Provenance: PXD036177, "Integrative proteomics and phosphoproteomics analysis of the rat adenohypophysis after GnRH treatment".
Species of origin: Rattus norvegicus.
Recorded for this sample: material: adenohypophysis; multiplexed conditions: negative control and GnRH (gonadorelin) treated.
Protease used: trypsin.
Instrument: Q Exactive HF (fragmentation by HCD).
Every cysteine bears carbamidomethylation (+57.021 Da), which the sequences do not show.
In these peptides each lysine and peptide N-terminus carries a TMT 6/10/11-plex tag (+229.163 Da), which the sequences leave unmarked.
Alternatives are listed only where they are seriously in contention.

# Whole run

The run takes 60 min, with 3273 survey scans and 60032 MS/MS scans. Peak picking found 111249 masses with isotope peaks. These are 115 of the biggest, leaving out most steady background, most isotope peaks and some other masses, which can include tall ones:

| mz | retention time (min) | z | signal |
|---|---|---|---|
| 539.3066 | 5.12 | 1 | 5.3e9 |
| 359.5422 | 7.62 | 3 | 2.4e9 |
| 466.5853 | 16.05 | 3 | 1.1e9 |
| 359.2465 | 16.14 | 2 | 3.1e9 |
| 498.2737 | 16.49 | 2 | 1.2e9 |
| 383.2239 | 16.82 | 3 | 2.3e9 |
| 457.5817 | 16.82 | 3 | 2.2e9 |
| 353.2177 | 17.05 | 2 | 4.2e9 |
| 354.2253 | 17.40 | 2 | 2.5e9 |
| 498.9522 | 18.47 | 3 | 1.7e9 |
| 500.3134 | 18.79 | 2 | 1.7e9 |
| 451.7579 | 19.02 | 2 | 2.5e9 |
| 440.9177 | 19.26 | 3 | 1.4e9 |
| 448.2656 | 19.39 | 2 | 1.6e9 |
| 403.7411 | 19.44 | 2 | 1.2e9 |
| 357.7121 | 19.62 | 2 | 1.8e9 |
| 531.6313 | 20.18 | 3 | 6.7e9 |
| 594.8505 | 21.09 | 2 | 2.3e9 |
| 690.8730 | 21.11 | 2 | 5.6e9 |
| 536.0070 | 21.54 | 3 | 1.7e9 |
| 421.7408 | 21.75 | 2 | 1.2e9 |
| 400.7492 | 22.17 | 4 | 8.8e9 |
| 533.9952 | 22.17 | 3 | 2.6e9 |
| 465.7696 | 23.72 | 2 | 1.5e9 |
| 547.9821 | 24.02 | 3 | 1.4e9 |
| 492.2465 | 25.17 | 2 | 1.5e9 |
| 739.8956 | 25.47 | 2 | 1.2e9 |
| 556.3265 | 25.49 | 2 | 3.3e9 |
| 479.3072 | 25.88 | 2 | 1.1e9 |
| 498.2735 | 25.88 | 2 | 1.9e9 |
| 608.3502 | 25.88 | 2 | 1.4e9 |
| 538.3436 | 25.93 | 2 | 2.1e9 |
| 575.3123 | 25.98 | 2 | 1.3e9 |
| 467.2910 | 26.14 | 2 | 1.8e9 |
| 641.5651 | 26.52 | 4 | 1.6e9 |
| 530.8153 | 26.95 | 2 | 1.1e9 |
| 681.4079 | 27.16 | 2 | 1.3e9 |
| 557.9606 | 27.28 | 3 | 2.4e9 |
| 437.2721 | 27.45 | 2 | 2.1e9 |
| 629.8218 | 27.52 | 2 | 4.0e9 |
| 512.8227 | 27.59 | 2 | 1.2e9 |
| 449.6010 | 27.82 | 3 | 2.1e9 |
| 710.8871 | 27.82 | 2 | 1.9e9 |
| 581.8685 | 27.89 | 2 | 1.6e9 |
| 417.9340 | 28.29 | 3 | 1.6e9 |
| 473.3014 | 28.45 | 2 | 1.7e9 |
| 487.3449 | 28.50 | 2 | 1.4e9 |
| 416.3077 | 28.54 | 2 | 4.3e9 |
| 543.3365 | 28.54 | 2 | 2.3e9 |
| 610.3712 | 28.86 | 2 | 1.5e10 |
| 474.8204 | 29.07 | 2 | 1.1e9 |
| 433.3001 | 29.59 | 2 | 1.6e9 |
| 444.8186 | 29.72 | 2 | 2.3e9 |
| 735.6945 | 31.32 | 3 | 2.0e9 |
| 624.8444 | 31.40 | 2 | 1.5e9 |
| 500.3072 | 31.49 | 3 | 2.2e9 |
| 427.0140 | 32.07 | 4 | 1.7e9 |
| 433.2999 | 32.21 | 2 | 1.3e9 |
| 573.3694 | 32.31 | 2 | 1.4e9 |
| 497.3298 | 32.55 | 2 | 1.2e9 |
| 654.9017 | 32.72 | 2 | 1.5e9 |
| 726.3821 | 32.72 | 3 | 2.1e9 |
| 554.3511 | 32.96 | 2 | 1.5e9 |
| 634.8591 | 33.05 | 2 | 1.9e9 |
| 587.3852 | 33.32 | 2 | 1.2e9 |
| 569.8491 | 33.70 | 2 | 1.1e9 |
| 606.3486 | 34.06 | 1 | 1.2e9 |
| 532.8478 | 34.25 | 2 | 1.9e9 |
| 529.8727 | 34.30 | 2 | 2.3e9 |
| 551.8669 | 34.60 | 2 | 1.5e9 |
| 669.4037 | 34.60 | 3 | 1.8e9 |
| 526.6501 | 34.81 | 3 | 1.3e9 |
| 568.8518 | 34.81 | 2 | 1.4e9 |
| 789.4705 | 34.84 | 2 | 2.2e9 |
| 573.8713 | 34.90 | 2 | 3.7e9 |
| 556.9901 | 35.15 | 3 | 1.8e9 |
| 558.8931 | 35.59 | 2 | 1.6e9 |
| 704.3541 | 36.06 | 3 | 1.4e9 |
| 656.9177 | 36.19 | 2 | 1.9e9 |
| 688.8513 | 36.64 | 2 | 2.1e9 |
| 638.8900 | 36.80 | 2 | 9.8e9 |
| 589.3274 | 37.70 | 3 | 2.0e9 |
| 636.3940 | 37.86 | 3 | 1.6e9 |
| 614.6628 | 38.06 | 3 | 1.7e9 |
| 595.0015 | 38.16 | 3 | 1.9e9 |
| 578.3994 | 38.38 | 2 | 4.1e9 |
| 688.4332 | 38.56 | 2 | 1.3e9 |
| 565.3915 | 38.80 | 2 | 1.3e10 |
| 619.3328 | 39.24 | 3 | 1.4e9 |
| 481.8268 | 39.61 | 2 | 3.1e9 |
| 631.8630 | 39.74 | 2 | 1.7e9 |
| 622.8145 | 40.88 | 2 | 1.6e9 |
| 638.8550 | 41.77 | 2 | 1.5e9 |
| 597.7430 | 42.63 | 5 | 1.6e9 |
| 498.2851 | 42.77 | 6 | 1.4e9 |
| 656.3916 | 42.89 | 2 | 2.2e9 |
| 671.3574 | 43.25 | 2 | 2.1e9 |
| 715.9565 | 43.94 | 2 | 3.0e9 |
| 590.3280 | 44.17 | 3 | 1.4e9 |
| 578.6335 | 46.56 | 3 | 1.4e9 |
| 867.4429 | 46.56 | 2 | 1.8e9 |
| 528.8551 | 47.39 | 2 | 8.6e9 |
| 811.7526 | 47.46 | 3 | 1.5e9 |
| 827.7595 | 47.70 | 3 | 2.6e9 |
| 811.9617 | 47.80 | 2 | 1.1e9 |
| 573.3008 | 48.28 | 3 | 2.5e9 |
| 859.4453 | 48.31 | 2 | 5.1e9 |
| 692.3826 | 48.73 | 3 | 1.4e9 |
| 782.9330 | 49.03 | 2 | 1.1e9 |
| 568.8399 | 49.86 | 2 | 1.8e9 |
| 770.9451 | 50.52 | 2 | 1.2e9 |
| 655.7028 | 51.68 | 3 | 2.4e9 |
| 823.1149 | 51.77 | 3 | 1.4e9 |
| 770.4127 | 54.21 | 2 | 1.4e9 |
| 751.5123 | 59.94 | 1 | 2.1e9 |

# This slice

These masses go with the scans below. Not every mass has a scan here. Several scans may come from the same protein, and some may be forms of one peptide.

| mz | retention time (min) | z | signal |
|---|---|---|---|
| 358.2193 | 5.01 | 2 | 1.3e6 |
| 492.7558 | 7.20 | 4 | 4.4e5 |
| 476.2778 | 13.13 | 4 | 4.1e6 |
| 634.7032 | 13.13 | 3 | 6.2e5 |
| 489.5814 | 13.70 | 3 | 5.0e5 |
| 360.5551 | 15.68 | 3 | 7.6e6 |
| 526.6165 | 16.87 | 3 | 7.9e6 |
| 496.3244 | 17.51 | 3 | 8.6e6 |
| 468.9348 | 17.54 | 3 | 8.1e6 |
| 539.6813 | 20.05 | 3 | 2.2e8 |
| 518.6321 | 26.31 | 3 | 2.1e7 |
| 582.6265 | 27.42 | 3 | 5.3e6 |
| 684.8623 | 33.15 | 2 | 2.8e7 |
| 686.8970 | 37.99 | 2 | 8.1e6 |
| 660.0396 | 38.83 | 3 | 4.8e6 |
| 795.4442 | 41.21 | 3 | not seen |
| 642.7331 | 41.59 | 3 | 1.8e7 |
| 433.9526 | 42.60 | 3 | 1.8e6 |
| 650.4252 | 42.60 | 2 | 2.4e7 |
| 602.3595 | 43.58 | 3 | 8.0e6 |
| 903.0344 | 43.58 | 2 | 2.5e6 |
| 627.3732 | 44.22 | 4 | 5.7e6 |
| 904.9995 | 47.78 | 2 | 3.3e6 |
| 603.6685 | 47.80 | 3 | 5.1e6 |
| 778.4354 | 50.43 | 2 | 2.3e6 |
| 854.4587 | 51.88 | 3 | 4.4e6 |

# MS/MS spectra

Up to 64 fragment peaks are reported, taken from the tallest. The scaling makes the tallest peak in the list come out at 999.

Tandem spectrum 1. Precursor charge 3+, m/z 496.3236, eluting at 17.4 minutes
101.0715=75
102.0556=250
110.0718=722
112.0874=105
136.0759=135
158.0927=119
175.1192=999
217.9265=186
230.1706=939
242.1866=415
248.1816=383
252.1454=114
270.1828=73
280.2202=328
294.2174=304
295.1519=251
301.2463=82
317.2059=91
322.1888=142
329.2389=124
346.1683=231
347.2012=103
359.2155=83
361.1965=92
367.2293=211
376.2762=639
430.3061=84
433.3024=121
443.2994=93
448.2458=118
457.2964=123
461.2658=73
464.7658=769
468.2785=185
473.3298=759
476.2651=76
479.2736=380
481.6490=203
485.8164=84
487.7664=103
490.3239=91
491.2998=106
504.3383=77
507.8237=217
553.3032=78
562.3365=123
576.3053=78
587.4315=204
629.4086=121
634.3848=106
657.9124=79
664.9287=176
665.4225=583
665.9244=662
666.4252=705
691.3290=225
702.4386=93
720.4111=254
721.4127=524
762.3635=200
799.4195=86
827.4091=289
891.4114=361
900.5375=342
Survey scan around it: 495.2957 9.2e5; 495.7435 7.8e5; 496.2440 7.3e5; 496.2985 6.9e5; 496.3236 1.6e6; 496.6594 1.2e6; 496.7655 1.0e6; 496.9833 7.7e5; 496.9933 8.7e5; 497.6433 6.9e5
Fragment ions: 230.1706: tag ion | 294.2174: b1(2+) | 376.2762: y1 | 457.2964: b5(2+) | 473.3298: y2 | 490.3239: precursor-H2O(3+) | 507.8237: b6(2+) | 587.4315: b1 | 702.4386: y5 | 900.5375: y7
Candidate: KPTGATPK (0.99)

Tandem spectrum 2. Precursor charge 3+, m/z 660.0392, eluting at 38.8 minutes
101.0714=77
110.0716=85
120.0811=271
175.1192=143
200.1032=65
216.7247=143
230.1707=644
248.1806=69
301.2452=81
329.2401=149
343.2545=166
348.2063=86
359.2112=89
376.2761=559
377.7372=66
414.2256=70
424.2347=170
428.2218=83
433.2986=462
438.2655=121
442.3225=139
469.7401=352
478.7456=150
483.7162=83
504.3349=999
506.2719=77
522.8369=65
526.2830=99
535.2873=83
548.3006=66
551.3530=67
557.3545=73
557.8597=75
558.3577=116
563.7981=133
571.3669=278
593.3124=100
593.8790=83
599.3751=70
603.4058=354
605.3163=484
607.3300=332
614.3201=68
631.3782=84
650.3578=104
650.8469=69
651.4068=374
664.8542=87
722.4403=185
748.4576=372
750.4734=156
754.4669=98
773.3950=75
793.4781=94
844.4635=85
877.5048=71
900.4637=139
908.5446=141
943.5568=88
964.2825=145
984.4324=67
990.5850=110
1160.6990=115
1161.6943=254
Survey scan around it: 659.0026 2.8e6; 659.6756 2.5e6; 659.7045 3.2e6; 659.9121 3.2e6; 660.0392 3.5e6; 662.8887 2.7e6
Fragment ions: 110.0716: imm. H | 120.0811: imm. F | 230.1707: tag ion | 348.2063: b5(2+) | 376.2761: y1 | 428.2218: b6(2+) | 433.2986: y2 | 438.2655: b2 | 469.7401: b7-H2O(2+) | 478.7456: b7(2+) | 504.3349: y3 | 526.2830: b8-H2O(2+) | 535.2873: b8(2+) | 551.3530: b3 | 563.7981: b9(2+) | 603.4058: y4 | 605.3163: b10-H2O(2+) | 614.3201: b10(2+) | 750.4734: y5 | 908.5446: y7
Candidate: AHLGSCTLGTFVAGK at M+1 (0.99)

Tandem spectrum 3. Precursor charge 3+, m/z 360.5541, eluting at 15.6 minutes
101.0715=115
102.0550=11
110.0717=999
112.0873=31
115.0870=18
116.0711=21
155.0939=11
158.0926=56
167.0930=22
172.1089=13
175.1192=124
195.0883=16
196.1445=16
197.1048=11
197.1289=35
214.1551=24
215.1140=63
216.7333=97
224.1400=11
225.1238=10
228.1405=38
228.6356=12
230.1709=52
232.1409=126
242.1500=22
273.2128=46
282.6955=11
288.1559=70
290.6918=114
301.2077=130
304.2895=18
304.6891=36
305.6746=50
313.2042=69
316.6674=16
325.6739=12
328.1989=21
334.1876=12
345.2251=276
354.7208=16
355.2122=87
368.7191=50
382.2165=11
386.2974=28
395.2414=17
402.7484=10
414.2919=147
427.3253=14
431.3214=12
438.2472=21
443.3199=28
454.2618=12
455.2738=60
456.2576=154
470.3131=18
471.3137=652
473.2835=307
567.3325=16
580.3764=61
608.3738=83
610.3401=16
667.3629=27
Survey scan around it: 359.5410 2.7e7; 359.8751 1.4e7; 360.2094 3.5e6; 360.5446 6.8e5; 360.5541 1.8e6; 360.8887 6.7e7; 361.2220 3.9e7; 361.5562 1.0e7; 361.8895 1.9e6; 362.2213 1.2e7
Fragment ions: -
Candidate: unidentified

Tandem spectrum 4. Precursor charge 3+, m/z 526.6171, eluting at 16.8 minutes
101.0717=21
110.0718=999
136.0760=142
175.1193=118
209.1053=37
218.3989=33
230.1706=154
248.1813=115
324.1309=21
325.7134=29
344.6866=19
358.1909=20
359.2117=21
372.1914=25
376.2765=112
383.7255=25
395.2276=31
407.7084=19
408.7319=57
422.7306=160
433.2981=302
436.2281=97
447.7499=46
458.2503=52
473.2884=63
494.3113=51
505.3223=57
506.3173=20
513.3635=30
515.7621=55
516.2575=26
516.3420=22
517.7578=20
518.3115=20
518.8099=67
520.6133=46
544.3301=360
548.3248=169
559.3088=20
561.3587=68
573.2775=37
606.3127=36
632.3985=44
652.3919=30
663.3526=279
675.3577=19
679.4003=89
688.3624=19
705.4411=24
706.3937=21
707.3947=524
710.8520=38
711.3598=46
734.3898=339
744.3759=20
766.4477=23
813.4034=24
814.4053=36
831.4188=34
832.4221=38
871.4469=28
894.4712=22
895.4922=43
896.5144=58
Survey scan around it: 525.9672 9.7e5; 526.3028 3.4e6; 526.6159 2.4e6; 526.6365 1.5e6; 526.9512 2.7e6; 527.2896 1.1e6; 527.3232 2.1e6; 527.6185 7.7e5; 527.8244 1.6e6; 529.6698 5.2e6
Fragment ions: 110.0718: imm. H | 136.0760: imm. Y | 209.1053: HA internal | 230.1706: tag ion | 324.1309: HAD internal | 376.2765: y1 | 422.7306: b6(2+) | 433.2981: y2 | 436.2281: y6(2+) | 458.2503: b7(2+) | 473.2884: b3 | 515.7621: b8(2+) | 517.7578: y7(2+) | 520.6133: precursor-H2O(3+) | 544.3301: b4 | 548.3248: y3 | 573.2775: b9(2+) | 663.3526: y4 | 679.4003: a5 | 707.3947: b5 | 734.3898: y5 | 871.4469: y6
Candidate: GSVAYHADDGK (0.99)

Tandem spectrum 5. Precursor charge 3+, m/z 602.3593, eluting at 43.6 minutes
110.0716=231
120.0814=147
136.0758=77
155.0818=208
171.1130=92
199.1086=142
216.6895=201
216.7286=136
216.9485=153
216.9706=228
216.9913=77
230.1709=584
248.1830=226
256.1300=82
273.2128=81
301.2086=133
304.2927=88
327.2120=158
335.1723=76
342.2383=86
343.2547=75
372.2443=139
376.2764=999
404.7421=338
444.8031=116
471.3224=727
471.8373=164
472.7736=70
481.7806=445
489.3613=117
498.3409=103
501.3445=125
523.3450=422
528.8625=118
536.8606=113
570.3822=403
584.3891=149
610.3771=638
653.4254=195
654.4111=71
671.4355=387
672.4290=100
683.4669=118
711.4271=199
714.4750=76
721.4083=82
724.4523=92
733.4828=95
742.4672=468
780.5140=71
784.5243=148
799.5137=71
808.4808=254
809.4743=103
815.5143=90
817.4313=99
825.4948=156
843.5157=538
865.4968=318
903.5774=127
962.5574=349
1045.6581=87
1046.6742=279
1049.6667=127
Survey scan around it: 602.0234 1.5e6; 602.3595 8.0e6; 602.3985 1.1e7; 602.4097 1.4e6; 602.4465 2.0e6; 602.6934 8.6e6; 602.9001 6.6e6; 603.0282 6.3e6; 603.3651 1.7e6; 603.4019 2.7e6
Fragment ions: 120.0814: imm. F | 155.0818: PG internal | 171.1130: AV internal | 199.1086: TP internal | 230.1709: tag ion | 256.1300: TPG internal | 343.2547: b1 | 376.2764: y1 | 404.7421: y5(2+) | 472.7736: y7-H2O(2+) | 481.7806: y7(2+) | 523.3450: y2 | 570.3822: b4 | 610.3771: y3 | 653.4254: b5-H2O | 671.4355: b5 | 711.4271: y4 | 714.4750: a6 | 724.4523: b6-H2O | 742.4672: b6 | 808.4808: y5 | 843.5157: b7 | 865.4968: y6 | 962.5574: y7
Candidate: LGAVTATPGPTSFK (0.99)

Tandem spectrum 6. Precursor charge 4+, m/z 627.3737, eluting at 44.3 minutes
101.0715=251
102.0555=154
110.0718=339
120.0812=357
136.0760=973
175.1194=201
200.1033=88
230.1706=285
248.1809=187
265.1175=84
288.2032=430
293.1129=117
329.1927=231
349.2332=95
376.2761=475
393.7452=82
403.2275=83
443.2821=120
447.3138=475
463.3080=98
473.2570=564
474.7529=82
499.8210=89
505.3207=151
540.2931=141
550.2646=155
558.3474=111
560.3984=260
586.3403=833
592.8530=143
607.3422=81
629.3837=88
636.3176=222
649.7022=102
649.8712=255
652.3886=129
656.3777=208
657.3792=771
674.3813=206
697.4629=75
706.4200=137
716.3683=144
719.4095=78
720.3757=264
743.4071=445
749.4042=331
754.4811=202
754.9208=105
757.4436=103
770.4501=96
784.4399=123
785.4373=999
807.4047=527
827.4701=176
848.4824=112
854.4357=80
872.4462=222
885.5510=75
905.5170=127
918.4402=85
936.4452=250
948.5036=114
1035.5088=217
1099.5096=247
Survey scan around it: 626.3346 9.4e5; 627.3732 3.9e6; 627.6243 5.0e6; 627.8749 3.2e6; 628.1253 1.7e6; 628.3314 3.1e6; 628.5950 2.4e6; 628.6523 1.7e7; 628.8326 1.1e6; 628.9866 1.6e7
Fragment ions: 101.0715: imm. Q | 110.0718: imm. H | 120.0812: imm. F | 230.1706: tag ion | 349.2332: y4(2+) | 376.2761: y1 | 393.7452: b5(2+) | 443.2821: b6(2+) | 447.3138: y2 | 499.8210: b7(2+) | 560.3984: y3 | 592.8530: b9(2+) | 649.7022: b17(3+) | 649.8712: b11(2+) | 697.4629: y4 | 706.4200: b12(2+) | 719.4095: y12(2+) | 754.4811: y5 | 754.9208: y13(2+) | 770.4501: b13(2+) | 827.4701: b14(2+) | 885.5510: b6 | 905.5170: b16(2+)
Candidate: RFGVPVIADGGIQNVGHIAK (0.99)

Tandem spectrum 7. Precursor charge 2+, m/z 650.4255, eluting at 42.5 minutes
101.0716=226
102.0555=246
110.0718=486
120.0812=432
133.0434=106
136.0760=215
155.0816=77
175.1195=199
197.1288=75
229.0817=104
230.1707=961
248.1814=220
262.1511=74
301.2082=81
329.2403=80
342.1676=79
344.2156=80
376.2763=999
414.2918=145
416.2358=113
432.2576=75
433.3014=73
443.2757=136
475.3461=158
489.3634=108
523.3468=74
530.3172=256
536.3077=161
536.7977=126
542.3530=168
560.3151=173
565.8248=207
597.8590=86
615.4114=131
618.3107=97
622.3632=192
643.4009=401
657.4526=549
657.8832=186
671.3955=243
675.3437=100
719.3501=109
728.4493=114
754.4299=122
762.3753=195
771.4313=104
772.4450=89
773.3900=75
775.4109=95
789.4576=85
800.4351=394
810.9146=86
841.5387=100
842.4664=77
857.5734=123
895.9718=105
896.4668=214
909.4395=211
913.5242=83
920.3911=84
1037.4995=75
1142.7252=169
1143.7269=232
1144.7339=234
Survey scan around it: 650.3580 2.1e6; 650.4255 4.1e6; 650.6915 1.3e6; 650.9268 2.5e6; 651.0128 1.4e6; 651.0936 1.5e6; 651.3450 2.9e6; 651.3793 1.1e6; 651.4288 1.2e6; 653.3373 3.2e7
Fragment ions: 230.1707: tag ion | 344.2156: b2 | 376.2763: y1 | 489.3634: y2 | 530.3172: b4 | 643.4009: b5 | 657.4526: y4 | 857.5734: y6
Candidate: GGVSLPALK (0.99)

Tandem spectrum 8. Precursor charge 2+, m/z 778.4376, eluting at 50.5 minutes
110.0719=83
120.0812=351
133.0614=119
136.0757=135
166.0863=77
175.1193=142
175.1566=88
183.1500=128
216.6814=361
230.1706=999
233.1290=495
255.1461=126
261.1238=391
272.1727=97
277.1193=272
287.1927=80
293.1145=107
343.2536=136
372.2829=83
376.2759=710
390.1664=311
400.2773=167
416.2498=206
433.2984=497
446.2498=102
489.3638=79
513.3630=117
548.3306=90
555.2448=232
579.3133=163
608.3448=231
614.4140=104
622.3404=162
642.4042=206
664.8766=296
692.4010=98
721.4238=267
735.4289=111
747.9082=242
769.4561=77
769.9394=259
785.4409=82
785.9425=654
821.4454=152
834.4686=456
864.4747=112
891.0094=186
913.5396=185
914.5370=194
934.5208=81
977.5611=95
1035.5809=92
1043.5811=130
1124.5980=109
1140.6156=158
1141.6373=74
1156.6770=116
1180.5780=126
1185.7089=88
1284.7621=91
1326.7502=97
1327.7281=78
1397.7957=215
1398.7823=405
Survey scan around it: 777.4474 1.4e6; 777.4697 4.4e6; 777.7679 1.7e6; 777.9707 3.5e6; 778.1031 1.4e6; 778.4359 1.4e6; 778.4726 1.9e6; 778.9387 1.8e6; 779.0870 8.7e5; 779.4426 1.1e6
Fragment ions: 136.0757: imm. Y | 230.1706: tag ion | 376.2759: y1 | 416.2498: b1 | 579.3133: b2 | 622.3404: y3 | 692.4010: b3 | 735.4289: y4 | 821.4454: b4 | 864.4747: y5 | 934.5208: b5 | 977.5611: y6 | 1140.6156: y7 | 1180.5780: b7
Candidate: WYLEIMDK (0.99)

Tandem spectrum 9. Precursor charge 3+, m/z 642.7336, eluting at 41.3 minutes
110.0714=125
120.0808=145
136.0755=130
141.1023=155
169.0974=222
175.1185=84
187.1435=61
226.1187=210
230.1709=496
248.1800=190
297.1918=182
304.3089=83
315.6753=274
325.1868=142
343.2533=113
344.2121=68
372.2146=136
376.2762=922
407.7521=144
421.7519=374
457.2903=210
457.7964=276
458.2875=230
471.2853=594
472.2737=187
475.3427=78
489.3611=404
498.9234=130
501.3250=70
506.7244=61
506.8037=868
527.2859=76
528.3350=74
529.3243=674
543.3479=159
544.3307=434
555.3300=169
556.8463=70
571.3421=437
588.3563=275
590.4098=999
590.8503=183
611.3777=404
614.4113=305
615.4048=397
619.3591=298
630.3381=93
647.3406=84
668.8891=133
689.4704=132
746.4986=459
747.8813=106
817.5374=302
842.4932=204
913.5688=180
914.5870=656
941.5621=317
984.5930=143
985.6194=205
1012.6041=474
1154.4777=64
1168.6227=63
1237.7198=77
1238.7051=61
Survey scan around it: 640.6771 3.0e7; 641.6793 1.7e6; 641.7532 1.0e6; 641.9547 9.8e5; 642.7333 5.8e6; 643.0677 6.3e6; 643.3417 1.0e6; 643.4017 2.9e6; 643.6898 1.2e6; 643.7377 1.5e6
Fragment ions: 141.1023: AP-CO internal | 169.0974: AP internal | 226.1187: PAG internal | 230.1709: tag ion | 315.6753: b3(2+) | 325.1868: PAGV internal | 372.2146: b4(2+) | 376.2762: y1 | 421.7519: b5(2+) | 457.7964: y7(2+) | 471.2853: b6(2+) | 489.3611: y2 | 506.8037: b7(2+) | 555.3300: b8(2+) | 590.4098: y3 | 590.8503: b9(2+) | 619.3591: b10(2+) | 630.3381: b3 | 668.8891: b11(2+) | 689.4704: y4 | 746.4986: y5 | 817.5374: y6 | 842.4932: b5 | 913.5688: a6 | 914.5870: y7 | 941.5621: b6 | 985.6194: y8 | 1012.6041: b7 | 1237.7198: b10
Candidate: REDLVVAPAGVTLK (0.99)

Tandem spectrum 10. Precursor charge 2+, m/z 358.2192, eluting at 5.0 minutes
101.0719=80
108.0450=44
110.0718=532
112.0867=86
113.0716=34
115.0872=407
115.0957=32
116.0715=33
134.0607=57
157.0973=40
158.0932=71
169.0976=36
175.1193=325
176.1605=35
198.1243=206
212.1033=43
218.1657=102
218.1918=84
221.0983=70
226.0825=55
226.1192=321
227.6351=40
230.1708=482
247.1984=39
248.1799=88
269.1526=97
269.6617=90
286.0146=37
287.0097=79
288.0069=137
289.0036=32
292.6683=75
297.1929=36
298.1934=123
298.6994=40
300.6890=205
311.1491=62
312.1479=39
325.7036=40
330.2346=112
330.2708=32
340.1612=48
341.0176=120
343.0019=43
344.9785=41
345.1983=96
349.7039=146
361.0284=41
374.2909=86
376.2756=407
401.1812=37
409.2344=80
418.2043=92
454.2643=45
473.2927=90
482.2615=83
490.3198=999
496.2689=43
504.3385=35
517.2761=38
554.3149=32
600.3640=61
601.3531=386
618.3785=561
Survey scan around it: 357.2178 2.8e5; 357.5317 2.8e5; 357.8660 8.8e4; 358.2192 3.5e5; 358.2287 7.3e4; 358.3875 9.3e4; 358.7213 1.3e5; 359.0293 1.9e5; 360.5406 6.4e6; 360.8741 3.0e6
Fragment ions: -
Candidate: none found

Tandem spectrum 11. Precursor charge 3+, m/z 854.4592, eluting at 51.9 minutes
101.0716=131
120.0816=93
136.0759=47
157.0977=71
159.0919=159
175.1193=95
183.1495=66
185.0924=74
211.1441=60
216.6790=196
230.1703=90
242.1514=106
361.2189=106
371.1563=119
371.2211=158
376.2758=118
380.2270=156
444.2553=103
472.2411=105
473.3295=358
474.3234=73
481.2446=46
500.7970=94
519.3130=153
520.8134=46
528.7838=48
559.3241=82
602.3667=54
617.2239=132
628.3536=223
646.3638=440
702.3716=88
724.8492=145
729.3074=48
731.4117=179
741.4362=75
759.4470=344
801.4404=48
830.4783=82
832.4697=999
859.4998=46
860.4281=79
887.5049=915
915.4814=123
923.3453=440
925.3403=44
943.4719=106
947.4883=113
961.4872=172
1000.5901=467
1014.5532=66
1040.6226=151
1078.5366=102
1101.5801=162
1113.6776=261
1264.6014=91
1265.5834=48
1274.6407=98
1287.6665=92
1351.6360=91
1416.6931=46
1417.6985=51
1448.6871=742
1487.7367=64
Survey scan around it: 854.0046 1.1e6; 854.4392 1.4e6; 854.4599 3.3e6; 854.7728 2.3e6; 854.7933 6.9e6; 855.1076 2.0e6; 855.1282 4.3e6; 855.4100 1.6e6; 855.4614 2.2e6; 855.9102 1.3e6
Fragment ions: 101.0716: imm. Q | 120.0816: imm. F | 157.0977: PS-CO internal | 175.1193: y1 | 183.1495: LP-CO internal | 185.0924: PS internal | 211.1441: LP internal | 230.1703: tag ion | 242.1514: IQ internal | 361.2189: y3 | 371.1563: PSGE internal | 617.2239: PSGEMD internal | 628.3536: b4-H2O | 646.3638: b4 | 724.8492: y13(2+) | 741.4362: b5-H2O | 759.4470: b5 | 832.4697: y7 | 887.5049: b6 | 947.4883: y8 | 1000.5901: b7 | 1078.5366: y9 | 1113.6776: b8 | 1264.6014: y11 | 1351.6360: y12 | 1448.6871: y13
Candidate: DLTSIQLLPSGEMDPNFISVR (0.99)

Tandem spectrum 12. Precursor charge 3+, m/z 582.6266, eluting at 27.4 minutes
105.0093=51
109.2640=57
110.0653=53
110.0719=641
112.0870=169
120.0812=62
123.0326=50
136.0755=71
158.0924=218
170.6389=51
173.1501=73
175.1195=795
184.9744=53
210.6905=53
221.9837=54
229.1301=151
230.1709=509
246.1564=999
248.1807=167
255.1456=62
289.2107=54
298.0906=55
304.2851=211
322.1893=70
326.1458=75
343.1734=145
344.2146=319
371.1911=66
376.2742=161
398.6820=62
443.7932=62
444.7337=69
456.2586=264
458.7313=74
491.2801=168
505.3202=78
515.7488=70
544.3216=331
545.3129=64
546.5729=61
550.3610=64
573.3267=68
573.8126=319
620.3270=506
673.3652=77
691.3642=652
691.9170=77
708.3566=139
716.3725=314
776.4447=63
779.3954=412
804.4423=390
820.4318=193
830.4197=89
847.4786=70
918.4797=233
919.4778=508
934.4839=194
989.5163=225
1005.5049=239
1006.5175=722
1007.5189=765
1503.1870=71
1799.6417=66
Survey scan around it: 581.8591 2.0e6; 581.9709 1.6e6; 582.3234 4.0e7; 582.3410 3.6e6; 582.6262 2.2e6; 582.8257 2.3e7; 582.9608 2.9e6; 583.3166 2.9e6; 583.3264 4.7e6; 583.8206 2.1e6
Fragment ions: 110.0719: imm. H | 112.0870: imm. R-NH3 | 136.0755: imm. Y | 158.0924: y1-NH3 | 175.1195: y1 | 230.1709: tag ion | 255.1456: y2-NH3 | 456.2586: y4 | 458.7313: b5(2+) | 515.7488: b6(2+) | 708.3566: b3 | 716.3725: y6 | 779.3954: b4 | 830.4197: y7
Candidate: EWYAHNPYPSPR (0.99)

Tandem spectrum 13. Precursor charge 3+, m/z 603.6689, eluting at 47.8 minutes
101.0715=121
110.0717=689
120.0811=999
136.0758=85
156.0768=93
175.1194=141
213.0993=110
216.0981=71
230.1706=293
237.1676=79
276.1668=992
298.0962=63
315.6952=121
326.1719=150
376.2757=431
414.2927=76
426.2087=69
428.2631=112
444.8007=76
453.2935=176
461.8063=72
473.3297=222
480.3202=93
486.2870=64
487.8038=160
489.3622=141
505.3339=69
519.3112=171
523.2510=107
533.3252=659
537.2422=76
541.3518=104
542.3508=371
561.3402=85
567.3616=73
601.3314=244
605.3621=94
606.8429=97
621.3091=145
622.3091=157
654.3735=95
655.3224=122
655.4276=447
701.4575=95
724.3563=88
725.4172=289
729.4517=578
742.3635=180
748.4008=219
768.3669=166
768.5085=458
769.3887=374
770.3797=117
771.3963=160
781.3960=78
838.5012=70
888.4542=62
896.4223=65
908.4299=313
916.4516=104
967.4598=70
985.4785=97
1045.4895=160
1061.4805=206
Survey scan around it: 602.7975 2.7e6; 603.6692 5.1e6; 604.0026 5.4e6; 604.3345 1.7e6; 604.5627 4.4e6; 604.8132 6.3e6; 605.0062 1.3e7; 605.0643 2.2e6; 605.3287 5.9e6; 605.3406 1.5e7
Fragment ions: 101.0715: imm. Q | 110.0717: imm. H | 120.0811: imm. F | 156.0768: y1 | 213.0993: y2 | 230.1706: tag ion | 426.2087: y4 | 505.3339: a3 | 533.3252: b3 | 537.2422: y5-NH3 | 701.4575: a5 | 729.4517: b5 | 781.3960: y8 | 896.4223: y9 | 967.4598: y10
Candidate: FGVPVIADGGIQNVGH (0.99)

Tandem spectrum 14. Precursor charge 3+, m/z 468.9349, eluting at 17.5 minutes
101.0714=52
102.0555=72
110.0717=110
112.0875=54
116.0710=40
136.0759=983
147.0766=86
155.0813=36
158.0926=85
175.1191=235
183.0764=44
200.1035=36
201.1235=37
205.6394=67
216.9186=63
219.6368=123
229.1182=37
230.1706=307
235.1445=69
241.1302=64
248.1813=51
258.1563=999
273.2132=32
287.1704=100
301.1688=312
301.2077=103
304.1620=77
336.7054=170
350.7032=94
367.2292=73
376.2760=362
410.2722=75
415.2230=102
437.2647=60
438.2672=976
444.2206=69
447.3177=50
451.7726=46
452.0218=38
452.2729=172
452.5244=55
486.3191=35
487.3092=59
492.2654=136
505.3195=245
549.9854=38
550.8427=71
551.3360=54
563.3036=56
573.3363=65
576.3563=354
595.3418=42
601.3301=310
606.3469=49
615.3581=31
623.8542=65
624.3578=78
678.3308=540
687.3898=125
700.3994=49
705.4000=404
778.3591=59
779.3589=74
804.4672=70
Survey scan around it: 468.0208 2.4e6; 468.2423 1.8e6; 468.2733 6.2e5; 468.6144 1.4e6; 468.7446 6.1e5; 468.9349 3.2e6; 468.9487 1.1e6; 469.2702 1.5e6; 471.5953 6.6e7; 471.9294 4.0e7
Fragment ions: 102.0555: imm. E | 110.0717: imm. H | 136.0759: imm. Y | 201.1235: VE-CO internal | 219.6368: b2(2+) | 229.1182: VE internal | 230.1706: tag ion | 273.2132: a1 | 301.1688: b3(2+) | 301.2077: b1 | 350.7032: b4(2+) | 376.2760: y1 | 410.2722: a2 | 415.2230: b5(2+) | 438.2672: b2 | 487.3092: y2-H2O | 505.3195: y2 | 573.3363: a3 | 576.3563: y3 | 601.3301: b3 | 687.3898: y4-H2O | 700.3994: b4 | 705.4000: y4 | 804.4672: y5
Candidate: AHYVEAEK (0.99)

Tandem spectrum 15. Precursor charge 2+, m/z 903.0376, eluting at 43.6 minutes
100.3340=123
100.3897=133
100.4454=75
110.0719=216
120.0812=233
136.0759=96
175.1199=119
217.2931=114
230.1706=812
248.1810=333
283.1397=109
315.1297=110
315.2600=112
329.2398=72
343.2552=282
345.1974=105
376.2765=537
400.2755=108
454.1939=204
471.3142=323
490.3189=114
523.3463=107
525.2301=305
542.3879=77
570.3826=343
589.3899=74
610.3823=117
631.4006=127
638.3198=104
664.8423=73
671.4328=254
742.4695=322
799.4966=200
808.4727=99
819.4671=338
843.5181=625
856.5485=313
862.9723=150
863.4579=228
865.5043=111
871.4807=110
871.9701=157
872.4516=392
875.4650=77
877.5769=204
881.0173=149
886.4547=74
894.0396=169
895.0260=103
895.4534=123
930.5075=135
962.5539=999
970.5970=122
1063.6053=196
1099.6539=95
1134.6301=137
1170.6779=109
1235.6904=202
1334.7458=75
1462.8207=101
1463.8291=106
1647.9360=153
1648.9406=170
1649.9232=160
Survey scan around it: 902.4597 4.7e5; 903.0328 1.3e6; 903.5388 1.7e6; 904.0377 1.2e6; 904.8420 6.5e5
The same neutral mass as scan 5, in a different charge state and at about the same time. The peaks in common include scan 5's b6, b7, y1, y2, y3, y5, y6 and y7.
Fragment ions: 120.0812: imm. F | 230.1706: tag ion | 315.2600: a1 | 343.2552: b1 | 376.2765: y1 | 400.2755: b2 | 471.3142: b3 | 523.3463: y2 | 542.3879: a4 | 570.3826: b4 | 610.3823: y3 | 671.4328: b5 | 742.4695: b6 | 808.4727: y5 | 843.5181: b7 | 865.5043: y6 | 894.0396: precursor-H2O(2+) | 962.5539: y7 | 1063.6053: y8 | 1134.6301: y9 | 1235.6904: y10 | 1334.7458: y11 | 1462.8207: y13 | 1463.8291: y13 M+1
Candidate: LGAVTATPGPTSFK (0.99)

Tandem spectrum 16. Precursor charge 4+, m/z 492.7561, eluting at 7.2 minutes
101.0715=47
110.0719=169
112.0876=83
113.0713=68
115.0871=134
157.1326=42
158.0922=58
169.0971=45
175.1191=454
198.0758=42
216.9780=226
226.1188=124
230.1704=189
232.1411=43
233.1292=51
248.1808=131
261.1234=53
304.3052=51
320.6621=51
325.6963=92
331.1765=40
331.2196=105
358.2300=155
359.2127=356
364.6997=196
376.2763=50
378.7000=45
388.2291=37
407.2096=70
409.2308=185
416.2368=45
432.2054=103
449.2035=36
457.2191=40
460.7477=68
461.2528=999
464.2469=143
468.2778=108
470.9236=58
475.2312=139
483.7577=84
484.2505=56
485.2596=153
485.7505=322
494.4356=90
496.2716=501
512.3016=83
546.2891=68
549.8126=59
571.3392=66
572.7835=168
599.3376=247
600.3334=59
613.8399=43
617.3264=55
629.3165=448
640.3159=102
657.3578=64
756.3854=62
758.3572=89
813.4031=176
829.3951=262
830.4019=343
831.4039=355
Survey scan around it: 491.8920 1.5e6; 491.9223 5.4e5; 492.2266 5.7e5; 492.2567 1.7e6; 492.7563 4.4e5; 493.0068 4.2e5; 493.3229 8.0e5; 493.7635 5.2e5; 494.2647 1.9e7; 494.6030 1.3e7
Fragment ions: 101.0715: imm. Q | 110.0719: imm. H | 112.0876: imm. R-NH3 | 158.0922: y1-NH3 | 175.1191: y1 | 230.1704: tag ion | 358.2300: b1 | 409.2308: y3 | 512.3016: b3 | 546.2891: y4 | 571.3392: a4 | 572.7835: y10(2+) | 599.3376: b4 | 617.3264: y5
Candidate: QPGSPQPSSQQAHPHR (0.99)

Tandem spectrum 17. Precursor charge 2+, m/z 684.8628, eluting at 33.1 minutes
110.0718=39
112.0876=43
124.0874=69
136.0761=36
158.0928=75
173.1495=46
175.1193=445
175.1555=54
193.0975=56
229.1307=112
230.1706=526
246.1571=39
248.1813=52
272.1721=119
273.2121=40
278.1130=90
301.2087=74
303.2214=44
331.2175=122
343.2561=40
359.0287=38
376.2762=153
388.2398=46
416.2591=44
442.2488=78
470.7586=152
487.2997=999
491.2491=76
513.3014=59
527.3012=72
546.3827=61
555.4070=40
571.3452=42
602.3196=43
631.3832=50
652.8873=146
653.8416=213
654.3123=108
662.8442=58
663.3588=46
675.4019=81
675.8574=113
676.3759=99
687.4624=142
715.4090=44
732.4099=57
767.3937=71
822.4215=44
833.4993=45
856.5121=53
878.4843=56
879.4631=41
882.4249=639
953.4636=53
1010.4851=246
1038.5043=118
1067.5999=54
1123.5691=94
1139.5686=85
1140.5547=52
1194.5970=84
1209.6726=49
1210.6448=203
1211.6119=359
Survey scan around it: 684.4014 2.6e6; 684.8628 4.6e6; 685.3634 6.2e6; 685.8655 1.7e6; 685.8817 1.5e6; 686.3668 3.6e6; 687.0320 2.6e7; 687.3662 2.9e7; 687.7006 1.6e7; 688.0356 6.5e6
Fragment ions: 112.0876: imm. R-NH3 | 136.0761: imm. Y | 158.0928: y1-NH3 | 175.1193: y1 | 229.1307: y2-NH3 | 230.1706: tag ion | 246.1571: y2 | 303.2214: a1 | 331.2175: b1 | 416.2591: y4 | 487.2997: y5 | 491.2491: b2 | 602.3196: y6 | 654.3123: b3 | 675.8574: precursor-H2O(2+) | 715.4090: y7 | 767.3937: b4 | 878.4843: y8 | 882.4249: b5 | 953.4636: b6 | 1010.4851: b7 | 1038.5043: y9 | 1123.5691: b8 | 1194.5970: b9
Candidate: TCYLDAGLAR (0.99)

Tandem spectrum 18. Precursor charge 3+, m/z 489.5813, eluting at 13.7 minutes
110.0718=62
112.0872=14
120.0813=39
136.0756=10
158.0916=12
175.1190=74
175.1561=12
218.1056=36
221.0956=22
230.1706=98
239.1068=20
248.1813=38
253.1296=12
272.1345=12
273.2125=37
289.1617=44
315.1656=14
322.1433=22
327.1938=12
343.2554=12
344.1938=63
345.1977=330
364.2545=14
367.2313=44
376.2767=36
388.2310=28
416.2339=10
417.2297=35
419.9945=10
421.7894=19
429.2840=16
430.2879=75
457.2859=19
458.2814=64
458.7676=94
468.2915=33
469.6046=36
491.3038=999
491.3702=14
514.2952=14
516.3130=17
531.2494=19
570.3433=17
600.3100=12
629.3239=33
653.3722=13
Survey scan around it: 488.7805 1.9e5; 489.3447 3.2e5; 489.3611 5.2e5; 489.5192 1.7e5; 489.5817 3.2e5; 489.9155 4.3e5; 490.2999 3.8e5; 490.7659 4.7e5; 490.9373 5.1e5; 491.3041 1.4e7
Fragment ions: -
Candidate: not identified

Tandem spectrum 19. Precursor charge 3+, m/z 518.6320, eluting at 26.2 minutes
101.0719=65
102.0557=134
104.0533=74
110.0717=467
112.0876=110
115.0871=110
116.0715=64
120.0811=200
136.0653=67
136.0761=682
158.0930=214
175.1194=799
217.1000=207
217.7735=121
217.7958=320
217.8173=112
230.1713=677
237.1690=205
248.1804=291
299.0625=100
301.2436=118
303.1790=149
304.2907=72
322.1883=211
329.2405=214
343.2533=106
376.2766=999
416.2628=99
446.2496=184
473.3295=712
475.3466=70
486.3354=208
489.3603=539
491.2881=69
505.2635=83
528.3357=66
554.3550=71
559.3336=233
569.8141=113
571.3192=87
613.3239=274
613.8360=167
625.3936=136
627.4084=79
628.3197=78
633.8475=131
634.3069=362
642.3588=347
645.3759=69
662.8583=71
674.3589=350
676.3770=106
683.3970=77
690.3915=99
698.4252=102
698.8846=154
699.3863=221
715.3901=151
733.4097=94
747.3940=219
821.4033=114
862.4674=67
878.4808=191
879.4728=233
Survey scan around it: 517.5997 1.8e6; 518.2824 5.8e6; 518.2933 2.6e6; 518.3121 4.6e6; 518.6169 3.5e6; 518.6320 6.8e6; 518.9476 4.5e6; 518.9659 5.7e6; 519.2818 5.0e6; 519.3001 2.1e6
Fragment ions: 101.0719: imm. Q | 102.0557: imm. E | 104.0533: imm. M | 112.0876: imm. R-NH3 | 158.0930: y1-NH3 | 175.1194: y1 | 230.1713: tag ion | 301.2436: a1 | 329.2405: b1 | 416.2628: y4 | 554.3550: b3 | 569.8141: b8(2+) | 613.3239: y11(2+) | 625.3936: b4 | 633.8475: b10(2+) | 642.3588: y6 | 690.3915: b11(2+)
Candidate: VPQAMRPEAGLR (0.99)

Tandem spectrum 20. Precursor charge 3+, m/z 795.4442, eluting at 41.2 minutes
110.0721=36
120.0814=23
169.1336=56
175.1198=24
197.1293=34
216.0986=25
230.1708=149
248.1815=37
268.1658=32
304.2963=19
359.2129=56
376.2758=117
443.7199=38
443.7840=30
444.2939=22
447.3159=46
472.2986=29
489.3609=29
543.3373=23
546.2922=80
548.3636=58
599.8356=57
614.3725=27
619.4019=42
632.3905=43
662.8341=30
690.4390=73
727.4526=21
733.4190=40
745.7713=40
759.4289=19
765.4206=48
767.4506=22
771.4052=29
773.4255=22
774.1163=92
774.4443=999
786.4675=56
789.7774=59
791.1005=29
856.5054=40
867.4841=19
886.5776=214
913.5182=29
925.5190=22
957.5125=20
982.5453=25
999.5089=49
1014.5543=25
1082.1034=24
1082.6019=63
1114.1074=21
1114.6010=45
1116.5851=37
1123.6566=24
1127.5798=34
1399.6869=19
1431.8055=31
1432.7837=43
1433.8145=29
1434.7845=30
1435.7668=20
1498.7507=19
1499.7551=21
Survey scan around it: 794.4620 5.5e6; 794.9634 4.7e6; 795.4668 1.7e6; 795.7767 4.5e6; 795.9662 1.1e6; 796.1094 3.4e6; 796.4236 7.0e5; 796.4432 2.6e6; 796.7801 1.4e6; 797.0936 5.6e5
Fragment ions: 230.1708: tag ion | 376.2758: y1 | 443.7840: y7(2+) | 447.3159: y2 | 546.2922: b3 | 548.3636: y3 | 619.4019: y4 | 690.4390: y5 | 771.4052: b5 | 789.7774: precursor-NH3(3+) | 999.5089: b7 | 1127.5798: b8 | 1399.6869: b11 | 1498.7507: b12 | 1499.7551: b12 M+1
Candidate: AMNPQDLQNTGVPVAATAK (0.99)

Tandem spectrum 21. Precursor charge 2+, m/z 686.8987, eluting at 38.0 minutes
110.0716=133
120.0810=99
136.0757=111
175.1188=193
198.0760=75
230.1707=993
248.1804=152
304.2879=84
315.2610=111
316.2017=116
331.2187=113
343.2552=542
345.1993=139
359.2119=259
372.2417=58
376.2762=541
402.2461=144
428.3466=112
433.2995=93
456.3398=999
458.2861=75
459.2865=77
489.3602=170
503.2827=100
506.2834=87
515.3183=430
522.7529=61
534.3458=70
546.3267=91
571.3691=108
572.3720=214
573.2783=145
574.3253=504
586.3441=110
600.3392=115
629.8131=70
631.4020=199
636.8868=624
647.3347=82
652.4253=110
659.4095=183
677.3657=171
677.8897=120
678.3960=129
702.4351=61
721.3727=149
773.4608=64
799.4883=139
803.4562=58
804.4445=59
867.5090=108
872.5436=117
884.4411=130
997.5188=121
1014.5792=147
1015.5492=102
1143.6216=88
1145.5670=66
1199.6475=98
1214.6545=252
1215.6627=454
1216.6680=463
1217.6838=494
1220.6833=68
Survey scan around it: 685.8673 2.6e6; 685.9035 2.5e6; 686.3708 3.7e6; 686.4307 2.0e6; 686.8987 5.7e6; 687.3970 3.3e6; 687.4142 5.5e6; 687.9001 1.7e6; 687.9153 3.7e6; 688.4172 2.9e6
Fragment ions: 120.0810: imm. F | 136.0757: imm. Y | 230.1707: tag ion | 331.2187: a1 | 359.2119: b1 | 376.2762: y1 | 489.3602: y2 | 506.2834: b2 | 652.4253: y3 | 677.8897: precursor-H2O(2+) | 678.3960: precursor-NH3(2+) | 721.3727: b4 | 867.5090: y5 | 884.4411: b5 | 997.5188: b6 | 1014.5792: y6
Candidate: Q[Deamidated]FSQYIK (0.98)

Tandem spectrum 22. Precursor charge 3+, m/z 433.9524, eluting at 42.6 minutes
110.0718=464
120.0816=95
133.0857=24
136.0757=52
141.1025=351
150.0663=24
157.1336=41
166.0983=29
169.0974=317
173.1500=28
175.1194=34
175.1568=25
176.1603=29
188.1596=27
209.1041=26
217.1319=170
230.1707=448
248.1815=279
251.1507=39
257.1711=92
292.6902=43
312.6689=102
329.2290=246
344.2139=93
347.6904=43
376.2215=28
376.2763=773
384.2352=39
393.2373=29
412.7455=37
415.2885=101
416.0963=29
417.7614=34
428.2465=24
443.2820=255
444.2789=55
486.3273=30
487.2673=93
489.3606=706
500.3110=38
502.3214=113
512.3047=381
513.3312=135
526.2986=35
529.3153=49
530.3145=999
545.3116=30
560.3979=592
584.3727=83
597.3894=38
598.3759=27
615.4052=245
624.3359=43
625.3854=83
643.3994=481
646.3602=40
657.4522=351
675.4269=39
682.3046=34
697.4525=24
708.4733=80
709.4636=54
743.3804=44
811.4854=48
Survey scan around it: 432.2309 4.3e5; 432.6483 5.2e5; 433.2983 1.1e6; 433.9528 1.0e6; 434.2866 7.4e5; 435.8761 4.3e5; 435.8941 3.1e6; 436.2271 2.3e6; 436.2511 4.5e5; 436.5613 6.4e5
Same neutral mass as scan 7, at another charge and at about the same time. The peaks in common include that scan's b2, b4, b5, y1, y2 and y4.
Fragment ions: 141.1025: PA-CO internal | 169.0974: PA internal | 230.1707: tag ion | 329.2290: y4(2+) | 344.2139: b2 | 376.2763: y1 | 415.2885: a3 | 443.2820: b3 | 489.3606: y2 | 502.3214: a4 | 512.3047: b4-H2O | 530.3145: b4 | 560.3979: y3 | 615.4052: a5 | 625.3854: b5-H2O | 643.3994: b5 | 657.4522: y4 | 811.4854: b7
Candidate: GGVSLPALK (0.99)

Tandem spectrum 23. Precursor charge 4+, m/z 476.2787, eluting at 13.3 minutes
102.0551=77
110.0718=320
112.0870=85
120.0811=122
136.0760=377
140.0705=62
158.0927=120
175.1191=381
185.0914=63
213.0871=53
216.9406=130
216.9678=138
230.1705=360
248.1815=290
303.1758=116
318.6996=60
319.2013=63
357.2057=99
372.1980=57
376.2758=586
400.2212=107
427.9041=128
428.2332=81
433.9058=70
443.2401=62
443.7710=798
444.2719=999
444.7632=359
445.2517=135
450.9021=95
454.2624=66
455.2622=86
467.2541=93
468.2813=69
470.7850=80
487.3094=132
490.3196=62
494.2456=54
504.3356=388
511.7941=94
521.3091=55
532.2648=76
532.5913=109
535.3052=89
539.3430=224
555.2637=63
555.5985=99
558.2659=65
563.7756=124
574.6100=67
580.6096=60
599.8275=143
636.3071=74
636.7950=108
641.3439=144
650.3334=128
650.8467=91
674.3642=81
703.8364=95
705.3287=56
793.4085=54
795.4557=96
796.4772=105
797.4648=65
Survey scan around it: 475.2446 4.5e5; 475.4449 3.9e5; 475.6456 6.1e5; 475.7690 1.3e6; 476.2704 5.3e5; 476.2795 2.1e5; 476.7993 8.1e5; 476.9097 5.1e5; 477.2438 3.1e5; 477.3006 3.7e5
Fragment ions: 102.0551: imm. E | 110.0718: imm. H | 230.1705: tag ion | 357.2057: b5(3+) | 376.2758: y1 | 400.2212: b6(3+) | 433.9058: b7(3+) | 470.7850: b4(2+) | 487.3094: y2-NH3 | 504.3356: y2 | 535.3052: b5(2+) | 599.8275: b6(2+) | 641.3439: b7-H2O(2+)
Candidate: SKHEEETVQK (0.98)

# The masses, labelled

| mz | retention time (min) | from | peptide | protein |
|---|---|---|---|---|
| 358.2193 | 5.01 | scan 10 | no label | - |
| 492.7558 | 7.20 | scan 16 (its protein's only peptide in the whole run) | QPGSPQPSSQQAHPHR | Tmtc1 (rests on one peptide) |
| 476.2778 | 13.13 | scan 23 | SKHEEETVQK | Rab3gap2 |
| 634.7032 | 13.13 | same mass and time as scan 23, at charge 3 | SKHEEETVQK | Rab3gap2 |
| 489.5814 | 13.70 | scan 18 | no label | - |
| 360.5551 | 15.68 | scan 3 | no label | - |
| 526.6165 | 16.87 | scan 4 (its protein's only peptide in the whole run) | GSVAYHADDGK | Spryd3 (rests on one peptide) |
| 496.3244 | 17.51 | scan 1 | KPTGATPK | H1-5 |
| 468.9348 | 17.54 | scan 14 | AHYVEAEK | Six1 |
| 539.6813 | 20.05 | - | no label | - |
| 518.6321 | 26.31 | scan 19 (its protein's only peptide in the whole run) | VPQAMRPEAGLR | Vwa1 (rests on one peptide) |
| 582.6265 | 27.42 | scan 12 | EWYAHNPYPSPR | Six1 |
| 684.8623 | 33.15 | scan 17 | TCYLDAGLAR | Rpl5 |
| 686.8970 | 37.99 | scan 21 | Q[Deamidated]FSQYIK | Rpl5 |
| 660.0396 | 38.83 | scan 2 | AHLGSCTLGTFVAGK at M+1 | Zfp512 |
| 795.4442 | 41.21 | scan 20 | AMNPQDLQNTGVPVAATAK | Rab3gap2 |
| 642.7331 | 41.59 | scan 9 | REDLVVAPAGVTLK | Impdh2 |
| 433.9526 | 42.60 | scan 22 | GGVSLPALK | H1-5 |
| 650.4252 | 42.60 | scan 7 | GGVSLPALK | H1-5 |
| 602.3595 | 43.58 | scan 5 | LGAVTATPGPTSFK | Zfp512 |
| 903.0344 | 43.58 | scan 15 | LGAVTATPGPTSFK | Zfp512 |
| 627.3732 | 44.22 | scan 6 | RFGVPVIADGGIQNVGHIAK | Impdh2 |
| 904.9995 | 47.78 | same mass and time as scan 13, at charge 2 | FGVPVIADGGIQNVGH | Impdh2 |
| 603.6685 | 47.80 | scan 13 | FGVPVIADGGIQNVGH | Impdh2 |
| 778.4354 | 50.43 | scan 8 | WYLEIMDK | Zfp512 |
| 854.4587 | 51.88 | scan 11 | DLTSIQLLPSGEMDPNFISVR | Rab3gap2 |

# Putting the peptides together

- Scans 1, 7 and 22: 2 peptides of Histone H1.5 (H1-5, D3ZBN0). These scans cover residues 54-62 and 129-136 of its 222 residues.
- Scans 2, 5, 8 and 15: 3 peptides of Zinc finger protein 512 (Zfp512, A0A8I6A0X6). These scans cover residues 5-18, 162-169 and 427-441 of its 562 residues.
- Scans 6, 9 and 13: 3 peptides of Inosine-5'-monophosphate dehydrogenase 2 (Impdh2, E9PU28). These scans cover residues 182-195 and 356-375 of its 514 residues.
- Scans 11, 20 and 23: 3 peptides of Rab3 GTPase-activating protein non-catalytic subunit (Rab3gap2, Q5U1Z0). These scans cover residues 352-361, 1191-1211 and 1336-1354 of its 1386 residues.
- Scans 12 and 14: 2 peptides of Sine oculis homeobox homolog 1 (Drosophila) (Six1, A6HC52). These scans cover residues 90-97 and 141-152 of its 284 residues.
- Scans 17 and 21: 2 peptides of Large ribosomal subunit protein uL18 (Rpl5, P09895). These scans cover residues 143-152 and 222-228 of its 297 residues.